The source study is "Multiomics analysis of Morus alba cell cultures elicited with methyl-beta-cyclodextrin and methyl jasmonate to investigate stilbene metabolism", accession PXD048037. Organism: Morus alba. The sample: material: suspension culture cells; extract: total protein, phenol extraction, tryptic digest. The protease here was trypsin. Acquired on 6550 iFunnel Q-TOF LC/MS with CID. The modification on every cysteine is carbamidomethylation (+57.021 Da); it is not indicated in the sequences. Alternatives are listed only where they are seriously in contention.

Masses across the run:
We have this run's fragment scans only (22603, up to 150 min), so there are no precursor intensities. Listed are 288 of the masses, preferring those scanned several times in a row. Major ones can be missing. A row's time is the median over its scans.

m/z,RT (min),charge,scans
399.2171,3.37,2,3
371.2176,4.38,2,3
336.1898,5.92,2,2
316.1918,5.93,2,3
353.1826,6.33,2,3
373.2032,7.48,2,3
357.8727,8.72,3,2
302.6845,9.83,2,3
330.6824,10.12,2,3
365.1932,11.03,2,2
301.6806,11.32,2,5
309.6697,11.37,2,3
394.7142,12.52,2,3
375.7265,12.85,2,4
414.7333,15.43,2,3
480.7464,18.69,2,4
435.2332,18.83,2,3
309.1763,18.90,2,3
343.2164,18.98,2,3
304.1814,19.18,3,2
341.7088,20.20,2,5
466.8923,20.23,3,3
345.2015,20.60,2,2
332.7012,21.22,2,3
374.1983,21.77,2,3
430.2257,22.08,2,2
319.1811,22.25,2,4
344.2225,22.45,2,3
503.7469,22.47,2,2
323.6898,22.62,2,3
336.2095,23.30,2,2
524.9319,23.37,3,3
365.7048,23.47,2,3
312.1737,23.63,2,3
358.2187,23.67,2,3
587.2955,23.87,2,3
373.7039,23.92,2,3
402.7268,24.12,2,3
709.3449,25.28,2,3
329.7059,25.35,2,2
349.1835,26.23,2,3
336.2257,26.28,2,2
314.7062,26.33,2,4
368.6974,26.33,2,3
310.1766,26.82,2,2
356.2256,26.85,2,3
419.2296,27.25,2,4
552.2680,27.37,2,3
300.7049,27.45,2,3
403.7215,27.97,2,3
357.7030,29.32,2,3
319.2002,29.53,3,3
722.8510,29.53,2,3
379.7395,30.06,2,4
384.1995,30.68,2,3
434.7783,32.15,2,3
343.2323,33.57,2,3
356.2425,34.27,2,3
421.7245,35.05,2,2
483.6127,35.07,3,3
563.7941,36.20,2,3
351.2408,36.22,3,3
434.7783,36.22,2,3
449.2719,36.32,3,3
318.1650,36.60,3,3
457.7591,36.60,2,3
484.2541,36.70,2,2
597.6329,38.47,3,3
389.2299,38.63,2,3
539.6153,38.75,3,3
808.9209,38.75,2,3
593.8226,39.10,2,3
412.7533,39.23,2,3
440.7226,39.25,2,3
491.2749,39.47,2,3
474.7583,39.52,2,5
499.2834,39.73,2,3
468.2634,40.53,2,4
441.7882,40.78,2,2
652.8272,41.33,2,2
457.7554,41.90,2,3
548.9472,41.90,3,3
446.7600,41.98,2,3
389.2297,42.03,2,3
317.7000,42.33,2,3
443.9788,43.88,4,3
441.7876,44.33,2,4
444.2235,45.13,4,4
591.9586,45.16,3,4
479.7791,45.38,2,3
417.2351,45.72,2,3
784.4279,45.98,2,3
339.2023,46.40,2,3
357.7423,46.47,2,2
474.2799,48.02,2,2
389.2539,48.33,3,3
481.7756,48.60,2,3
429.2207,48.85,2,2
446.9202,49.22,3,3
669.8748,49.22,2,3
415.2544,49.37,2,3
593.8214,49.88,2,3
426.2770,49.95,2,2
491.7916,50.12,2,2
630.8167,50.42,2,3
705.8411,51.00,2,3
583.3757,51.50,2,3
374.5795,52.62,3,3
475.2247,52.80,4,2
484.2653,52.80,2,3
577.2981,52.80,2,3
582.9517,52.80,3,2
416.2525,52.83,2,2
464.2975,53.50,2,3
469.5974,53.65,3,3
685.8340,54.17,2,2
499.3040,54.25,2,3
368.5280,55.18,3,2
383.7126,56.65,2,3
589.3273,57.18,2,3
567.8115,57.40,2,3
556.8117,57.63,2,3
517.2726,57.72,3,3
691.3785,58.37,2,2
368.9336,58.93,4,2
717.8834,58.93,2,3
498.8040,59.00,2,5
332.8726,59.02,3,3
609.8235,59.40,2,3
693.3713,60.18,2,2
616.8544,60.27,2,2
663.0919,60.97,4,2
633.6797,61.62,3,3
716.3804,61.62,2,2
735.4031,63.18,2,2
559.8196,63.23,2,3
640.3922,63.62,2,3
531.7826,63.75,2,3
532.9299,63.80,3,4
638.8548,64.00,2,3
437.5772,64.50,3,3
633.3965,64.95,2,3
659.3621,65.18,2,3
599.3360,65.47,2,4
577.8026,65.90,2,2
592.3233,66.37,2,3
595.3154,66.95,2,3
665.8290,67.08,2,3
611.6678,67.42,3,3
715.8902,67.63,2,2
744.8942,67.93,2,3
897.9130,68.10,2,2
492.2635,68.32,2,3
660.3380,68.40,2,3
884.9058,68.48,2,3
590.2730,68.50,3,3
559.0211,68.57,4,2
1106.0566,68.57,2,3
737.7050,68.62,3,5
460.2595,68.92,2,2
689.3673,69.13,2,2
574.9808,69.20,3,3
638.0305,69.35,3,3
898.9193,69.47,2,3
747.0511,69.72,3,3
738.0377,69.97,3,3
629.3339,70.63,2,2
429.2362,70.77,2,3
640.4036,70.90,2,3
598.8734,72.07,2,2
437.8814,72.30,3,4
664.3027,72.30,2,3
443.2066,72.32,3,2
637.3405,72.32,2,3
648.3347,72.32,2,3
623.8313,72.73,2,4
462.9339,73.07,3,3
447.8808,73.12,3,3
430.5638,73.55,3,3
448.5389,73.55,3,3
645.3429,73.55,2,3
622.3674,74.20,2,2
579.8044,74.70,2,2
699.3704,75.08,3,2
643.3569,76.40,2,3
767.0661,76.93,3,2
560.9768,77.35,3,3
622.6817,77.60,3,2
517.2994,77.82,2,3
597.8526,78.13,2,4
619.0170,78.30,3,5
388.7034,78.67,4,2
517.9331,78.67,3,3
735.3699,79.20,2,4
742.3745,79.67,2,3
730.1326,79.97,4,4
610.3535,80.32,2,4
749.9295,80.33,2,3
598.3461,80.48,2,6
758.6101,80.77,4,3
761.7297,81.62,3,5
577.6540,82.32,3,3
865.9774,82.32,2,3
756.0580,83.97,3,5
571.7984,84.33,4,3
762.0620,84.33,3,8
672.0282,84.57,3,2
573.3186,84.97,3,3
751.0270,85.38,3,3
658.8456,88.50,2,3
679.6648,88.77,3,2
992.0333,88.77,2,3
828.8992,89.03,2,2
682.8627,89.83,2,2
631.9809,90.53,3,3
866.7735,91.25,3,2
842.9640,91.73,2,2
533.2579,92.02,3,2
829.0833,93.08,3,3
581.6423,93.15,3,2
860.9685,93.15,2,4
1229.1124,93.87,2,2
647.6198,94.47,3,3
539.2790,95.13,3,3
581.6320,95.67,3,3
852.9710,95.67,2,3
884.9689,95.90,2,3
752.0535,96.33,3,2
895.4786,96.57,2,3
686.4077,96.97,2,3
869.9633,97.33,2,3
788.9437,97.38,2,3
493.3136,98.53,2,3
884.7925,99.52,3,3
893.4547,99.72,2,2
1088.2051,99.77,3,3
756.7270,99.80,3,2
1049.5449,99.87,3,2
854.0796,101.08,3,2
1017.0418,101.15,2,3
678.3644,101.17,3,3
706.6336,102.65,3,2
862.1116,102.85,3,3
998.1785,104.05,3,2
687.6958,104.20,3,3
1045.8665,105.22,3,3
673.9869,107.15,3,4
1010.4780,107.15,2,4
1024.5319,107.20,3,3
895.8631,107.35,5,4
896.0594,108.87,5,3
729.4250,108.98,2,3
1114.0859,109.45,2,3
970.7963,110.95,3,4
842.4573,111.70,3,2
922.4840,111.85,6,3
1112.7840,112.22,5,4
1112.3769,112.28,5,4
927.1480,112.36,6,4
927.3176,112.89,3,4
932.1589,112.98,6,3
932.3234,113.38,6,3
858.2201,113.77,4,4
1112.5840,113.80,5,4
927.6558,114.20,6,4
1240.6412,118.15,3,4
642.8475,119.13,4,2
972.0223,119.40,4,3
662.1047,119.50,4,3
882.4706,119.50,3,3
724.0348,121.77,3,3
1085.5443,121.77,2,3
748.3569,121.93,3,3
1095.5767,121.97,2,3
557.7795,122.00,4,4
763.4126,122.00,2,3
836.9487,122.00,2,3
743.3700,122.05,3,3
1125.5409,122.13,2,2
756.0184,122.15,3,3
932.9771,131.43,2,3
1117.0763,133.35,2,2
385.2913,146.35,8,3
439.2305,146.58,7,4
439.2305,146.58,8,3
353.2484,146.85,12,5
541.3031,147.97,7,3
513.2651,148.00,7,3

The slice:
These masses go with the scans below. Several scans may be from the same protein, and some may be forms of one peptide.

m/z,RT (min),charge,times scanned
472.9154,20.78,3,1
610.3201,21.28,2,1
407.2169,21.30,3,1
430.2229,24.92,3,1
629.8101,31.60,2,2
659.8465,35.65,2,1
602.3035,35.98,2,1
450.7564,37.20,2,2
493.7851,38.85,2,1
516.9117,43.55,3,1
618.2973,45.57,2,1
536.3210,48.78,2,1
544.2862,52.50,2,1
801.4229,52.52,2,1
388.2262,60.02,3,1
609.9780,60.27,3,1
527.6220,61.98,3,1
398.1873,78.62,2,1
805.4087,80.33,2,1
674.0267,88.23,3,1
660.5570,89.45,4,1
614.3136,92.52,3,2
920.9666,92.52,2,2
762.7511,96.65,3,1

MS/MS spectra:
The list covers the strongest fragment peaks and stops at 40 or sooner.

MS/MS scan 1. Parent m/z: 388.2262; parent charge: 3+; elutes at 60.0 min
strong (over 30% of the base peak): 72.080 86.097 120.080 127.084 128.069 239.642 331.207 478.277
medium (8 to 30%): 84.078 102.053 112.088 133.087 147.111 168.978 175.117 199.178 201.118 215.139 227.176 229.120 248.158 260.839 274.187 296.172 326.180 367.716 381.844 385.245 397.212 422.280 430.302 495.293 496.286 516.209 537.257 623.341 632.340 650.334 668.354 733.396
Rank 1: VELATK[Carbamyl]FGVR
Conf.: high, 90%
Other possibilities: nothing close
Marked peaks: 175.117 = y1; 274.187 = y2; 331.207 = y3; 478.277 = y4; 239.642 = y4(2+); 229.120 = b2; 733.396 = y6-NH3; 668.354 = b6-NH3; 72.080 = immonium V; 86.097 = immonium L/I; 112.088 = immonium R-NH3; 120.080 = immonium F

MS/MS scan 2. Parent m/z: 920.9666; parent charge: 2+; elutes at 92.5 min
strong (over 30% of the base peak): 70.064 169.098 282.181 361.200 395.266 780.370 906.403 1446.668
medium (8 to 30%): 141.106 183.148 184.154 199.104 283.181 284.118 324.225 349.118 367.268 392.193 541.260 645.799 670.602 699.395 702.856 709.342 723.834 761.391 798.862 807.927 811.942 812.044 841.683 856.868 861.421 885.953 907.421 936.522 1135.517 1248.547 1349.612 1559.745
Rank 1: APILPTNDLPADFDWR
Conf.: high, 90%
Other possibilities: nothing close
Marked peaks: 361.200 = y2; 906.403 = y7; 1248.547 = y10; 1349.612 = y11; 1446.668 = y12; 723.834 = y12(2+); 1559.745 = y13; 780.370 = y13(2+); 169.098 = b2; 282.181 = b3; 395.266 = b4; 367.268 = a4; 541.260 = PTNDL internal; 70.064 = immonium P

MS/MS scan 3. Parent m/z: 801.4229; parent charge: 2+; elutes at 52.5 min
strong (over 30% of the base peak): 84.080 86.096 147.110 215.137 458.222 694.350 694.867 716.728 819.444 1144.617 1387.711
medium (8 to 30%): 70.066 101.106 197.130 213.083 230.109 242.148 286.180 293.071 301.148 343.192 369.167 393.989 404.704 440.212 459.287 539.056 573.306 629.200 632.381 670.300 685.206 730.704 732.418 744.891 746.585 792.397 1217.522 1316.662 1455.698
Rank 1: ITAGDPDLSTTAQALK
Conf.: very high, 99%
Other possibilities: nothing close
Marked peaks: 147.110 = y1; 459.287 = y4; 732.418 = y7; 819.444 = y8; 1144.617 = y11; 1316.662 = y13; 1387.711 = y14; 694.350 = y14(2+); 744.891 = y15(2+); 215.137 = b2; 286.180 = b3; 343.192 = b4; 458.222 = b5; 670.300 = b7; 1455.698 = b15; 197.130 = b2-H2O; 440.212 = b5-H2O; 792.397 = precursor-H2O(2+); 301.148 = TAQ internal; 70.066 = immonium P; 84.080 = immonium K-NH3; 86.096 = immonium L/I; 101.106 = immonium K

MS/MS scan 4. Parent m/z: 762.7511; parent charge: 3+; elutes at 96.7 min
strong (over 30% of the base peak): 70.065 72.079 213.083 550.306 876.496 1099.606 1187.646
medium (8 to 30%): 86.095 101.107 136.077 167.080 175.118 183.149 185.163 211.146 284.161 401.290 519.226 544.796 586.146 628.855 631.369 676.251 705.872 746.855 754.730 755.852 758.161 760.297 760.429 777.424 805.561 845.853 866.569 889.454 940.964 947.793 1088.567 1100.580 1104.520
Rank 1: DVGVHGLVVPDVPLEETEILR
Conf.: high, 90%
Other possibilities: nothing close
Marked peaks: 175.118 = y1; 401.290 = y3; 631.369 = y5; 760.429 = y6; 889.454 = y7; 1099.606 = y9; 550.306 = y9(2+); 705.872 = y12(2+); 777.424 = b8; 876.496 = b9; 1088.567 = b11; 544.796 = b11(2+); 1187.646 = b12; 183.149 = PL-CO internal; 211.146 = PL internal; 70.065 = immonium P; 72.079 = immonium V; 86.095 = immonium L/I

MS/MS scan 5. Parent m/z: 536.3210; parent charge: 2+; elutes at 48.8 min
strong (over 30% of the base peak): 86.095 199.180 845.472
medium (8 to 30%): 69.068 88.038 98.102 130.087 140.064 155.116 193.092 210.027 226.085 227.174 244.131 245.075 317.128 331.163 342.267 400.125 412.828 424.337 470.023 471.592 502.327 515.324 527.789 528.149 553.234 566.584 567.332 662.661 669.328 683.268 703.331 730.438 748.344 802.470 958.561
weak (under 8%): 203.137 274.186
Rank 1: IIDEVK[Carbamyl]ALK
Conf.: moderate, 75%
Other possibilities: IIDEVKALK[Carbamyl], very low, 15%
The doubt is over which residue is modified.
Marked peaks for the first candidate: 502.327 = y4; 730.438 = y6; 845.472 = y7; 958.561 = y8; 227.174 = b2; 130.087 = y1-NH3; 199.180 = a2; 245.075 = DE internal; 86.095 = immonium L/I; 88.038 = immonium D

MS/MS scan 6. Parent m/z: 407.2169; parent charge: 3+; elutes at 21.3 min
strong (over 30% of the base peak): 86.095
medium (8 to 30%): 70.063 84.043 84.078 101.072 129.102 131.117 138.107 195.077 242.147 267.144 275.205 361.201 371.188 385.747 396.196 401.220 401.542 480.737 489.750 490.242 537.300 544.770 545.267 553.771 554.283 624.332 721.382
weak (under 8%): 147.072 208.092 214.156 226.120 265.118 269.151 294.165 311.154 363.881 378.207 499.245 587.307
Rank 1: LQEQPSFDKK
Conf.: very high, 99%
Other possibilities: nothing close
Marked peaks: 275.205 = y2; 138.107 = y2(2+); 537.300 = y4; 269.151 = y4(2+); 624.332 = y5; 721.382 = y6; 361.201 = y6(2+); 489.750 = y8(2+); 553.771 = y9(2+); 242.147 = b2; 371.188 = b3; 499.245 = b4; 129.102 = y1-H2O; 480.737 = y8-H2O(2+); 544.770 = y9-H2O(2+); 545.267 = y9-NH3(2+); 214.156 = a2; 401.542 = precursor-NH3(3+); 70.063 = immonium P; 84.043 = immonium E-H2O; 86.095 = immonium L/I

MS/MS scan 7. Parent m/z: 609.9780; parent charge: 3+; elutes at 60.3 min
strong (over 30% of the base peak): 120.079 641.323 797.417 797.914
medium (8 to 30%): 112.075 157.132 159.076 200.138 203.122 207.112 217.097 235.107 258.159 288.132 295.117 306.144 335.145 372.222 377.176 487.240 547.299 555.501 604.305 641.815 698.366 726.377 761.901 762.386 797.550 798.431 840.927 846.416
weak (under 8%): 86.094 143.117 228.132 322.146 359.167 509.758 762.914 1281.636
Rank 1: FSAAGLPHSEIAAQICR
Conf.: high, 90%
Other possibilities: nothing close
Marked peaks: 335.145 = y2; 1281.636 = y11; 641.323 = y11(2+); 726.377 = y13(2+); 761.901 = y14(2+); 797.417 = y15(2+); 840.927 = y16(2+); 235.107 = b2; 306.144 = b3; 377.176 = b4; 217.097 = b2-H2O; 288.132 = b3-H2O; 359.167 = b4-H2O; 207.112 = a2; 604.305 = precursor-NH3(3+); 159.076 = SA internal; 86.094 = immonium L/I; 120.079 = immonium F; 797.914 = y15(2+) isotope

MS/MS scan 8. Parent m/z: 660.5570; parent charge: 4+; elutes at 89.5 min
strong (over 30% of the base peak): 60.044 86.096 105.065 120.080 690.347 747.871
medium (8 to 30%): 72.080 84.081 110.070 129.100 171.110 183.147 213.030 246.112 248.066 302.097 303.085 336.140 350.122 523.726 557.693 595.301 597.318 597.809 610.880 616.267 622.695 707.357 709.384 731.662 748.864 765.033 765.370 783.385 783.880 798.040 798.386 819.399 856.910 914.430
Rank 1: SCVWHAADFADGELKDELFCIR
Conf.: high, 90%
Other possibilities: nothing close
Marked peaks: 595.301 = y4; 597.318 = y9(2+); 690.347 = y11(2+); 747.871 = y12(2+); 783.385 = y13(2+); 856.910 = y14(2+); 914.430 = y15(2+); 765.033 = y19(3+); 798.040 = y20(3+); 248.066 = b2; 60.044 = a1; 302.097 = DGE internal; 72.080 = immonium V; 84.081 = immonium K-NH3; 86.096 = immonium L/I; 110.070 = immonium H; 120.080 = immonium F; 765.370 = y19(3+) isotope; 783.880 = y13(2+) isotope

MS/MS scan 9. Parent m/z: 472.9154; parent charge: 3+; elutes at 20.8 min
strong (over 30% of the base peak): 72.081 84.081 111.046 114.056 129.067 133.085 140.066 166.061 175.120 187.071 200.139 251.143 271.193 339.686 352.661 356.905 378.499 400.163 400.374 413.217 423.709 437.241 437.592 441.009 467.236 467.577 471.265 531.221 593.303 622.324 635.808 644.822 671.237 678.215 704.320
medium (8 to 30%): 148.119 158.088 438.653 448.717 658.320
Rank 1: KEEVKVEVEDGR
Conf.: high, 90%
Other possibilities: nothing close
Marked peaks: 175.120 = y1; 704.320 = y6; 352.661 = y6(2+); 644.822 = y11(2+); 471.265 = b8(2+); 593.303 = b10(2+); 635.808 = y11-H2O(2+); 413.217 = b7-NH3(2+); 467.236 = precursor-NH3(3+); 72.081 = immonium V; 84.081 = immonium K-NH3

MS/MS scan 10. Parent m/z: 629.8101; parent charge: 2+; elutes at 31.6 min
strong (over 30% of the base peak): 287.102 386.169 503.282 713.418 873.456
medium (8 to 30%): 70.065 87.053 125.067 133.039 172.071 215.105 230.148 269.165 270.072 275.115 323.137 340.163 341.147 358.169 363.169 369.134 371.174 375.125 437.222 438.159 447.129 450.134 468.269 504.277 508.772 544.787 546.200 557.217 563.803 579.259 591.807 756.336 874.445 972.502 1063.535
Rank 1: GNDVCPIPGTTK
Conf.: high, 90%
Other possibilities: nothing close
Marked peaks: 503.282 = y5; 713.418 = y7; 873.456 = y8; 437.222 = y8(2+); 972.502 = y9; 172.071 = b2; 287.102 = b3; 386.169 = b4; 546.200 = b5; 756.336 = b7; 230.148 = y2-H2O; 270.072 = b3-NH3; 369.134 = b4-NH3; 371.174 = CPI internal; 70.065 = immonium P

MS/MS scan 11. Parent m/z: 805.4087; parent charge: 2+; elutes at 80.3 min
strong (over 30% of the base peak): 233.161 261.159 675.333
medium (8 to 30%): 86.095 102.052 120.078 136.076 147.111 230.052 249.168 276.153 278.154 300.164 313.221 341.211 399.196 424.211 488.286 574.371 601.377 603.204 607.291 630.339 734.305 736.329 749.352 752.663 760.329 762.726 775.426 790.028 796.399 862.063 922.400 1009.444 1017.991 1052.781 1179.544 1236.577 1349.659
Rank 1: LFIGGISWETTEEK
Conf.: very high, 99%
Other possibilities: nothing close
Marked peaks: 147.111 = y1; 276.153 = y2; 607.291 = y5; 736.329 = y6; 922.400 = y7; 1009.444 = y8; 1179.544 = y10; 1236.577 = y11; 1349.659 = y12; 675.333 = y12(2+); 261.159 = b2; 488.286 = b5; 601.377 = b6; 233.161 = a2; 796.399 = precursor-H2O(2+); 86.095 = immonium L/I; 120.078 = immonium F

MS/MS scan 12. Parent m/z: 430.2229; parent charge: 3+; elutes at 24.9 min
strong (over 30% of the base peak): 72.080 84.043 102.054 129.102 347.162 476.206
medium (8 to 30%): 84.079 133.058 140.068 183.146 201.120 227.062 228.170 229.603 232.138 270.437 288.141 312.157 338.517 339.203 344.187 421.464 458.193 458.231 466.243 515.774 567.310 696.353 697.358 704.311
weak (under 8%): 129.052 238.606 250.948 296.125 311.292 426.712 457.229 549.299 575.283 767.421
Rank 1: EEVKVEVEDGR
Conf.: high, 90%
Other possibilities: nothing close
Marked peaks: 232.138 = y2; 347.162 = y3; 476.206 = y4; 238.606 = y4(2+); 575.283 = y5; 288.141 = y5(2+); 704.311 = y6; 466.243 = y8(2+); 515.774 = y9(2+); 344.187 = y9(3+); 458.193 = y4-H2O; 229.603 = y4-H2O(2+); 457.229 = y8-H2O(2+); 567.310 = b5-H2O; 696.353 = b6-H2O; 102.054 = a1; 228.170 = VK internal; 72.080 = immonium V; 84.043 = immonium E-H2O; 84.079 = immonium K-NH3

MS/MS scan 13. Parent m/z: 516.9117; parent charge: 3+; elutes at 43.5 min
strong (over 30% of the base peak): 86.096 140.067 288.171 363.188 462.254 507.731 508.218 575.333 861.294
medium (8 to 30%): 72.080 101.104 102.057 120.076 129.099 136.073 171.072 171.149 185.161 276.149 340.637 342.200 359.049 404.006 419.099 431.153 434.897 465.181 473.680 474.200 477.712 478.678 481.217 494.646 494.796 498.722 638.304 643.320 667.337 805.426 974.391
Rank 1: SEGHDDYGLLVSEK
Conf.: high, 90%
Other possibilities: nothing close
Marked peaks: 276.149 = y2; 363.188 = y3; 462.254 = y4; 575.333 = y5; 288.171 = y5(2+); 638.304 = y11(2+); 861.294 = b8; 431.153 = b8(2+); 974.391 = b9; 72.080 = immonium V; 86.096 = immonium L/I; 136.073 = immonium Y

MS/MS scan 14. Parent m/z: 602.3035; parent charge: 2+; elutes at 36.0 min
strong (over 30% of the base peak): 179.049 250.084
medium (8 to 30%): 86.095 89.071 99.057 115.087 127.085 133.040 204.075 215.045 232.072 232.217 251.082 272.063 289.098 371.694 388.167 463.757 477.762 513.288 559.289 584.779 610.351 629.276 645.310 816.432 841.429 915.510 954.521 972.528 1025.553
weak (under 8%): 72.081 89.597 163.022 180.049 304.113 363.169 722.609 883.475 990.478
Rank 1: ACGVTRPVIAC
Conf.: very high, 99%
Other possibilities: nothing close
Marked peaks: 179.049 = y1; 250.084 = y2; 363.169 = y3; 559.289 = y5; 816.432 = y7; 915.510 = y8; 972.528 = y9; 232.072 = b2; 289.098 = b3; 388.167 = b4; 645.310 = b6; 371.694 = b7(2+); 841.429 = b8; 954.521 = b9; 477.762 = b9(2+); 1025.553 = b10; 513.288 = b10(2+); 72.081 = immonium V; 86.095 = immonium L/I

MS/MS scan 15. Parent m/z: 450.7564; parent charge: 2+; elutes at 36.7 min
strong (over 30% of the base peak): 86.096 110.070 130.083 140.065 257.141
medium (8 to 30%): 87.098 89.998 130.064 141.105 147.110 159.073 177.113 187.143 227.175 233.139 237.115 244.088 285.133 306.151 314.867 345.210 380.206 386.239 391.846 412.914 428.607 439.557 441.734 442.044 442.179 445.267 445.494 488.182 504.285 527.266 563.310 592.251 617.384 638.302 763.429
Rank 1: HFLENLK
Conf.: high, 90%
Other possibilities: nothing close
Marked peaks: 763.429 = y6; 285.133 = b2; 527.266 = b4; 380.206 = b3-H2O; 257.141 = a2; 86.096 = immonium L/I; 110.070 = immonium H; 87.098 = immonium L/I isotope

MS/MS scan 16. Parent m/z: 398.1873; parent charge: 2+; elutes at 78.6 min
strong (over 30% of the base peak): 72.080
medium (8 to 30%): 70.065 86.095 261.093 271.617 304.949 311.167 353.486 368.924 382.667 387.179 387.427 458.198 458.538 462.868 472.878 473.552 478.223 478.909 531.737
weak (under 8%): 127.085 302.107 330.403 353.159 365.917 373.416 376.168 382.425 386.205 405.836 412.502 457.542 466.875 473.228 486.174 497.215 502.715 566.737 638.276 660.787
Rank 1: no reliable match

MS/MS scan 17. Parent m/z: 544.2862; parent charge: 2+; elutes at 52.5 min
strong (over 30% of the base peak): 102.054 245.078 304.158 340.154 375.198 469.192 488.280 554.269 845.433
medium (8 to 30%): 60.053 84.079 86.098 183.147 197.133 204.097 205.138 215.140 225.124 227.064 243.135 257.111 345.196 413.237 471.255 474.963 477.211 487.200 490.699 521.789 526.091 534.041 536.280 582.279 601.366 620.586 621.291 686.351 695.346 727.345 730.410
Rank 1: ELDEIIAER
Conf.: very high, 99%
Other possibilities: nothing close
Marked peaks: 304.158 = y2; 375.198 = y3; 488.280 = y4; 601.366 = y5; 730.410 = y6; 845.433 = y7; 243.135 = b2; 487.200 = b4; 471.255 = y4-NH3; 225.124 = b2-H2O; 340.154 = b3-H2O; 469.192 = b4-H2O; 582.279 = b5-H2O; 102.054 = a1; 215.140 = a2; 227.064 = DE-H2O internal; 245.078 = DE internal; 86.098 = immonium L/I

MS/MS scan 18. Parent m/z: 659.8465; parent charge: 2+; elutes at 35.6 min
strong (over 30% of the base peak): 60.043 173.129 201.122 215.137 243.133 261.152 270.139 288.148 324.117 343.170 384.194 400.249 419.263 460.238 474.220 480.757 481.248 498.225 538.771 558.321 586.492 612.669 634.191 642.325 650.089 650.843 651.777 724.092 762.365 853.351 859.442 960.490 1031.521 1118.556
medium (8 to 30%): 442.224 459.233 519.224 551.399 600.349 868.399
Rank 1: SISATTEAPLSGGK
Conf.: high, 90%
Other possibilities: nothing close
Marked peaks: 261.152 = y3; 558.321 = y6; 859.442 = y9; 960.490 = y10; 480.757 = y10(2+); 1031.521 = y11; 1118.556 = y12; 201.122 = b2; 288.148 = b3; 460.238 = b5; 270.139 = b3-H2O; 442.224 = b5-H2O; 60.043 = a1; 173.129 = a2; 650.843 = precursor-H2O(2+)

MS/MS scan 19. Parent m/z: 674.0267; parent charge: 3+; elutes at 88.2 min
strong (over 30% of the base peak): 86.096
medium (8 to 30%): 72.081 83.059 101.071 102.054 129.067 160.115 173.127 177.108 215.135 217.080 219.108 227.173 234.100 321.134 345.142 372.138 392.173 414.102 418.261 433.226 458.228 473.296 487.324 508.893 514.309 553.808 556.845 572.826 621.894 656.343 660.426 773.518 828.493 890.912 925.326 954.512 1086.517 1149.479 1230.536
Rank 1: TDQITASMENGVLTVTVLK
Conf.: high, 90%
Other possibilities: nothing close
Marked peaks: 660.426 = y6; 773.518 = y7; 217.080 = b2; 345.142 = b3; 458.228 = b4; 1230.536 = b12-NH3; 72.081 = immonium V; 86.096 = immonium L/I; 101.071 = immonium Q; 102.054 = immonium E

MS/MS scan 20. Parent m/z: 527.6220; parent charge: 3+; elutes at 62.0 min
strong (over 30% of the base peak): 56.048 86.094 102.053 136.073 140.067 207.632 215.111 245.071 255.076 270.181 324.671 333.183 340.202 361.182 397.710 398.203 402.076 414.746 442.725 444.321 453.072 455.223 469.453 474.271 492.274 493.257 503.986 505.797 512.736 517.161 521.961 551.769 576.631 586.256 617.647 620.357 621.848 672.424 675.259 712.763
Rank 1: NPKPLDEDDIALLK
Conf.: high, 90%
Other possibilities: nothing close
Marked peaks: 444.321 = y4; 672.424 = y6; 340.202 = b3; 333.183 = b6(2+); 397.710 = b7(2+); 455.223 = b8(2+); 512.736 = b9(2+); 324.671 = b6-NH3(2+); 86.094 = immonium L/I

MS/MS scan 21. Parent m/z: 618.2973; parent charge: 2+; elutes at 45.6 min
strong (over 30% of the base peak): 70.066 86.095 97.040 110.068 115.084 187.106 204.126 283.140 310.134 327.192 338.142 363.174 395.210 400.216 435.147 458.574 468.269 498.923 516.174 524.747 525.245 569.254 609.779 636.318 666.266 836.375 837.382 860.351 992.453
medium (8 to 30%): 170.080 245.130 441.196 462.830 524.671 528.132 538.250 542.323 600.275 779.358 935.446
Rank 1: AATGVGIMMNDR
Conf.: high, 90%
Other possibilities: nothing close
Marked peaks: 666.266 = y5; 779.358 = y6; 836.375 = y7; 935.446 = y8; 992.453 = y9; 400.216 = b5; 538.250 = y10-H2O(2+); 283.140 = b4-H2O; 115.084 = a2; 609.779 = precursor-NH3(2+); 86.095 = immonium L/I

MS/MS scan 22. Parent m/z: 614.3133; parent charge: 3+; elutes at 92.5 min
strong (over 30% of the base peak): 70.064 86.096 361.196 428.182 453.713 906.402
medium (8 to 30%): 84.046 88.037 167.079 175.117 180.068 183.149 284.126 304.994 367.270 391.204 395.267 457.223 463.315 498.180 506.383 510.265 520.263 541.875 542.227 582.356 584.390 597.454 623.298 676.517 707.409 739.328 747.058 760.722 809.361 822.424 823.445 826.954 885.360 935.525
The same neutral mass as scan 2, at another charge and at about the same time. The peaks in common include scan 2's b4, y2 and y7.
Rank 1: APILPTNDLPADFDWR
Conf.: very high, 99%
Other possibilities: nothing close
Marked peaks: 175.117 = y1; 361.196 = y2; 623.298 = y4; 809.361 = y6; 906.402 = y7; 453.713 = y7(2+); 395.267 = b4; 707.409 = b7; 822.424 = b8; 935.525 = b9; 367.270 = a4; 284.126 = PAD internal; 428.182 = PTND internal; 70.064 = immonium P; 86.096 = immonium L/I

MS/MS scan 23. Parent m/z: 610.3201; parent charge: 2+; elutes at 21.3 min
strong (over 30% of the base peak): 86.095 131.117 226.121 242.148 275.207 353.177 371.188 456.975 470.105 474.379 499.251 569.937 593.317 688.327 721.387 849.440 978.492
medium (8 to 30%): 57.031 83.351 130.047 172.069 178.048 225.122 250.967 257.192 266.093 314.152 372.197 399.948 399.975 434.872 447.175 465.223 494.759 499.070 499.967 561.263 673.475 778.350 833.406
The same neutral mass as scan 6, at another charge and at about the same time. The peaks in common include that scan's b2, b3, b4, y2 and y6.
Rank 1: LQEQPSFDKK
Conf.: high, 90%
Other possibilities: nothing close
Marked peaks: 275.207 = y2; 721.387 = y6; 849.440 = y7; 978.492 = y8; 242.148 = b2; 371.188 = b3; 499.251 = b4; 225.122 = b2-NH3; 353.177 = b3-H2O; 86.095 = immonium L/I

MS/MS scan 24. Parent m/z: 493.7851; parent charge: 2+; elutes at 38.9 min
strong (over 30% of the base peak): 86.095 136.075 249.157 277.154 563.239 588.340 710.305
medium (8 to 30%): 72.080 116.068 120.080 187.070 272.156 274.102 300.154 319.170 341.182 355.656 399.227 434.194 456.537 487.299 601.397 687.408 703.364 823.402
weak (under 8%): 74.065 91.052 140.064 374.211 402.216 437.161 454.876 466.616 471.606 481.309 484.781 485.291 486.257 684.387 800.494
Rank 1: GEIVTLAQR
Conf.: very high, 99%
Other possibilities: nothing close
Marked peaks: 374.211 = y3; 487.299 = y4; 588.340 = y5; 687.408 = y6; 800.494 = y7; 187.070 = b2; 300.154 = b3; 684.387 = b7; 272.156 = a3; 484.781 = precursor-H2O(2+); 72.080 = immonium V; 86.095 = immonium L/I

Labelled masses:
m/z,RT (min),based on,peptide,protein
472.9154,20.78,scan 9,KEEVKVEVEDGR,SHSP domain-containing protein (W9QZV2)
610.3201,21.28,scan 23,LQEQPSFDKK,Translationally-controlled tumor protein homolog (W9RVE9)
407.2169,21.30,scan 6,LQEQPSFDKK,Translationally-controlled tumor protein homolog (W9RVE9)
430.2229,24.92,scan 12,EEVKVEVEDGR,SHSP domain-containing protein (W9QZV2)
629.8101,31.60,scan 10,GNDVCPIPGTTK,NADP-dependent oxidoreductase domain-containing protein (W9QJ44)
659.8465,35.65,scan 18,SISATTEAPLSGGK,MD-2-related lipid-recognition domain-containing protein (W9S3M5)
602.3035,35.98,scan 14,ACGVTRPVIAC,NHP2-like protein 1 (W9SVL6)
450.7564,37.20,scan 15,HFLENLK,arginase (W9RJ66)
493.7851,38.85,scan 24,GEIVTLAQR,alanine transaminase (W9RA79)
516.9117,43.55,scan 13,SEGHDDYGLLVSEK,Calnexin homolog (W9S9M2)
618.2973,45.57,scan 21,AATGVGIMMNDR,S-(hydroxymethyl)glutathione dehydrogenase (W9QX22)
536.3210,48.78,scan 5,IIDEVK[Carbamyl]ALK (site uncertain),VWFA domain-containing protein (W9R5A0)
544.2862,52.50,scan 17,ELDEIIAER,VWFA domain-containing protein (W9R5A0)
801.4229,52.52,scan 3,ITAGDPDLSTTAQALK,Indole-3-glycerol phosphate lyase (W9QCL1)
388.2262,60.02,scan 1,VELATK[Carbamyl]FGVR,NADP-dependent oxidoreductase domain-containing protein (W9QJ44)
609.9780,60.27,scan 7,FSAAGLPHSEIAAQICR,V-type proton ATPase subunit (W9QL95)
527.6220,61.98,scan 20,NPKPLDEDDIALLK,26S protease regulatory subunit 7 (W9R261)
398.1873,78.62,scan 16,unknown,-
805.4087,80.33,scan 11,LFIGGISWETTEEK,Uncharacterized RNA-binding protein (W9S372)
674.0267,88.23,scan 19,TDQITASMENGVLTVTVLK,SHSP domain-containing protein (W9QZV2)
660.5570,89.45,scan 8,SCVWHAADFADGELKDELFCIR,Ran-binding protein 1-b-like protein (W9RUR3)
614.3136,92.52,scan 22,APILPTNDLPADFDWR,Cysteine proteinase 15A (W9S1N3)
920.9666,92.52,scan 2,APILPTNDLPADFDWR,Cysteine proteinase 15A (W9S1N3)
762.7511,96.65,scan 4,DVGVHGLVVPDVPLEETEILR,Indole-3-glycerol phosphate lyase (W9QCL1)

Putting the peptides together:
- Scans 1 and 10: 2 peptides of NADP-dependent oxidoreductase domain-containing protein (L484_022319, W9QJ44, Morus notabilis). These scans cover residues 84-93 and 277-288 of its 344 residues.
- Scans 3 and 4: 2 peptides of Indole-3-glycerol phosphate lyase (L484_012558, W9QCL1, Morus notabilis). These scans cover residues 97-112 and 193-213 of its 339 residues.
- Scans 5 and 17: 2 peptides of VWFA domain-containing protein (L484_023908, W9R5A0, Morus notabilis). These scans cover residues 129-137 and 344-352 of its 524 residues.
- Scans 9, 12 and 19: 3 peptides of SHSP domain-containing protein (L484_006032, W9QZV2, Morus notabilis). These scans cover residues 63-74 and 115-133 of its 148 residues.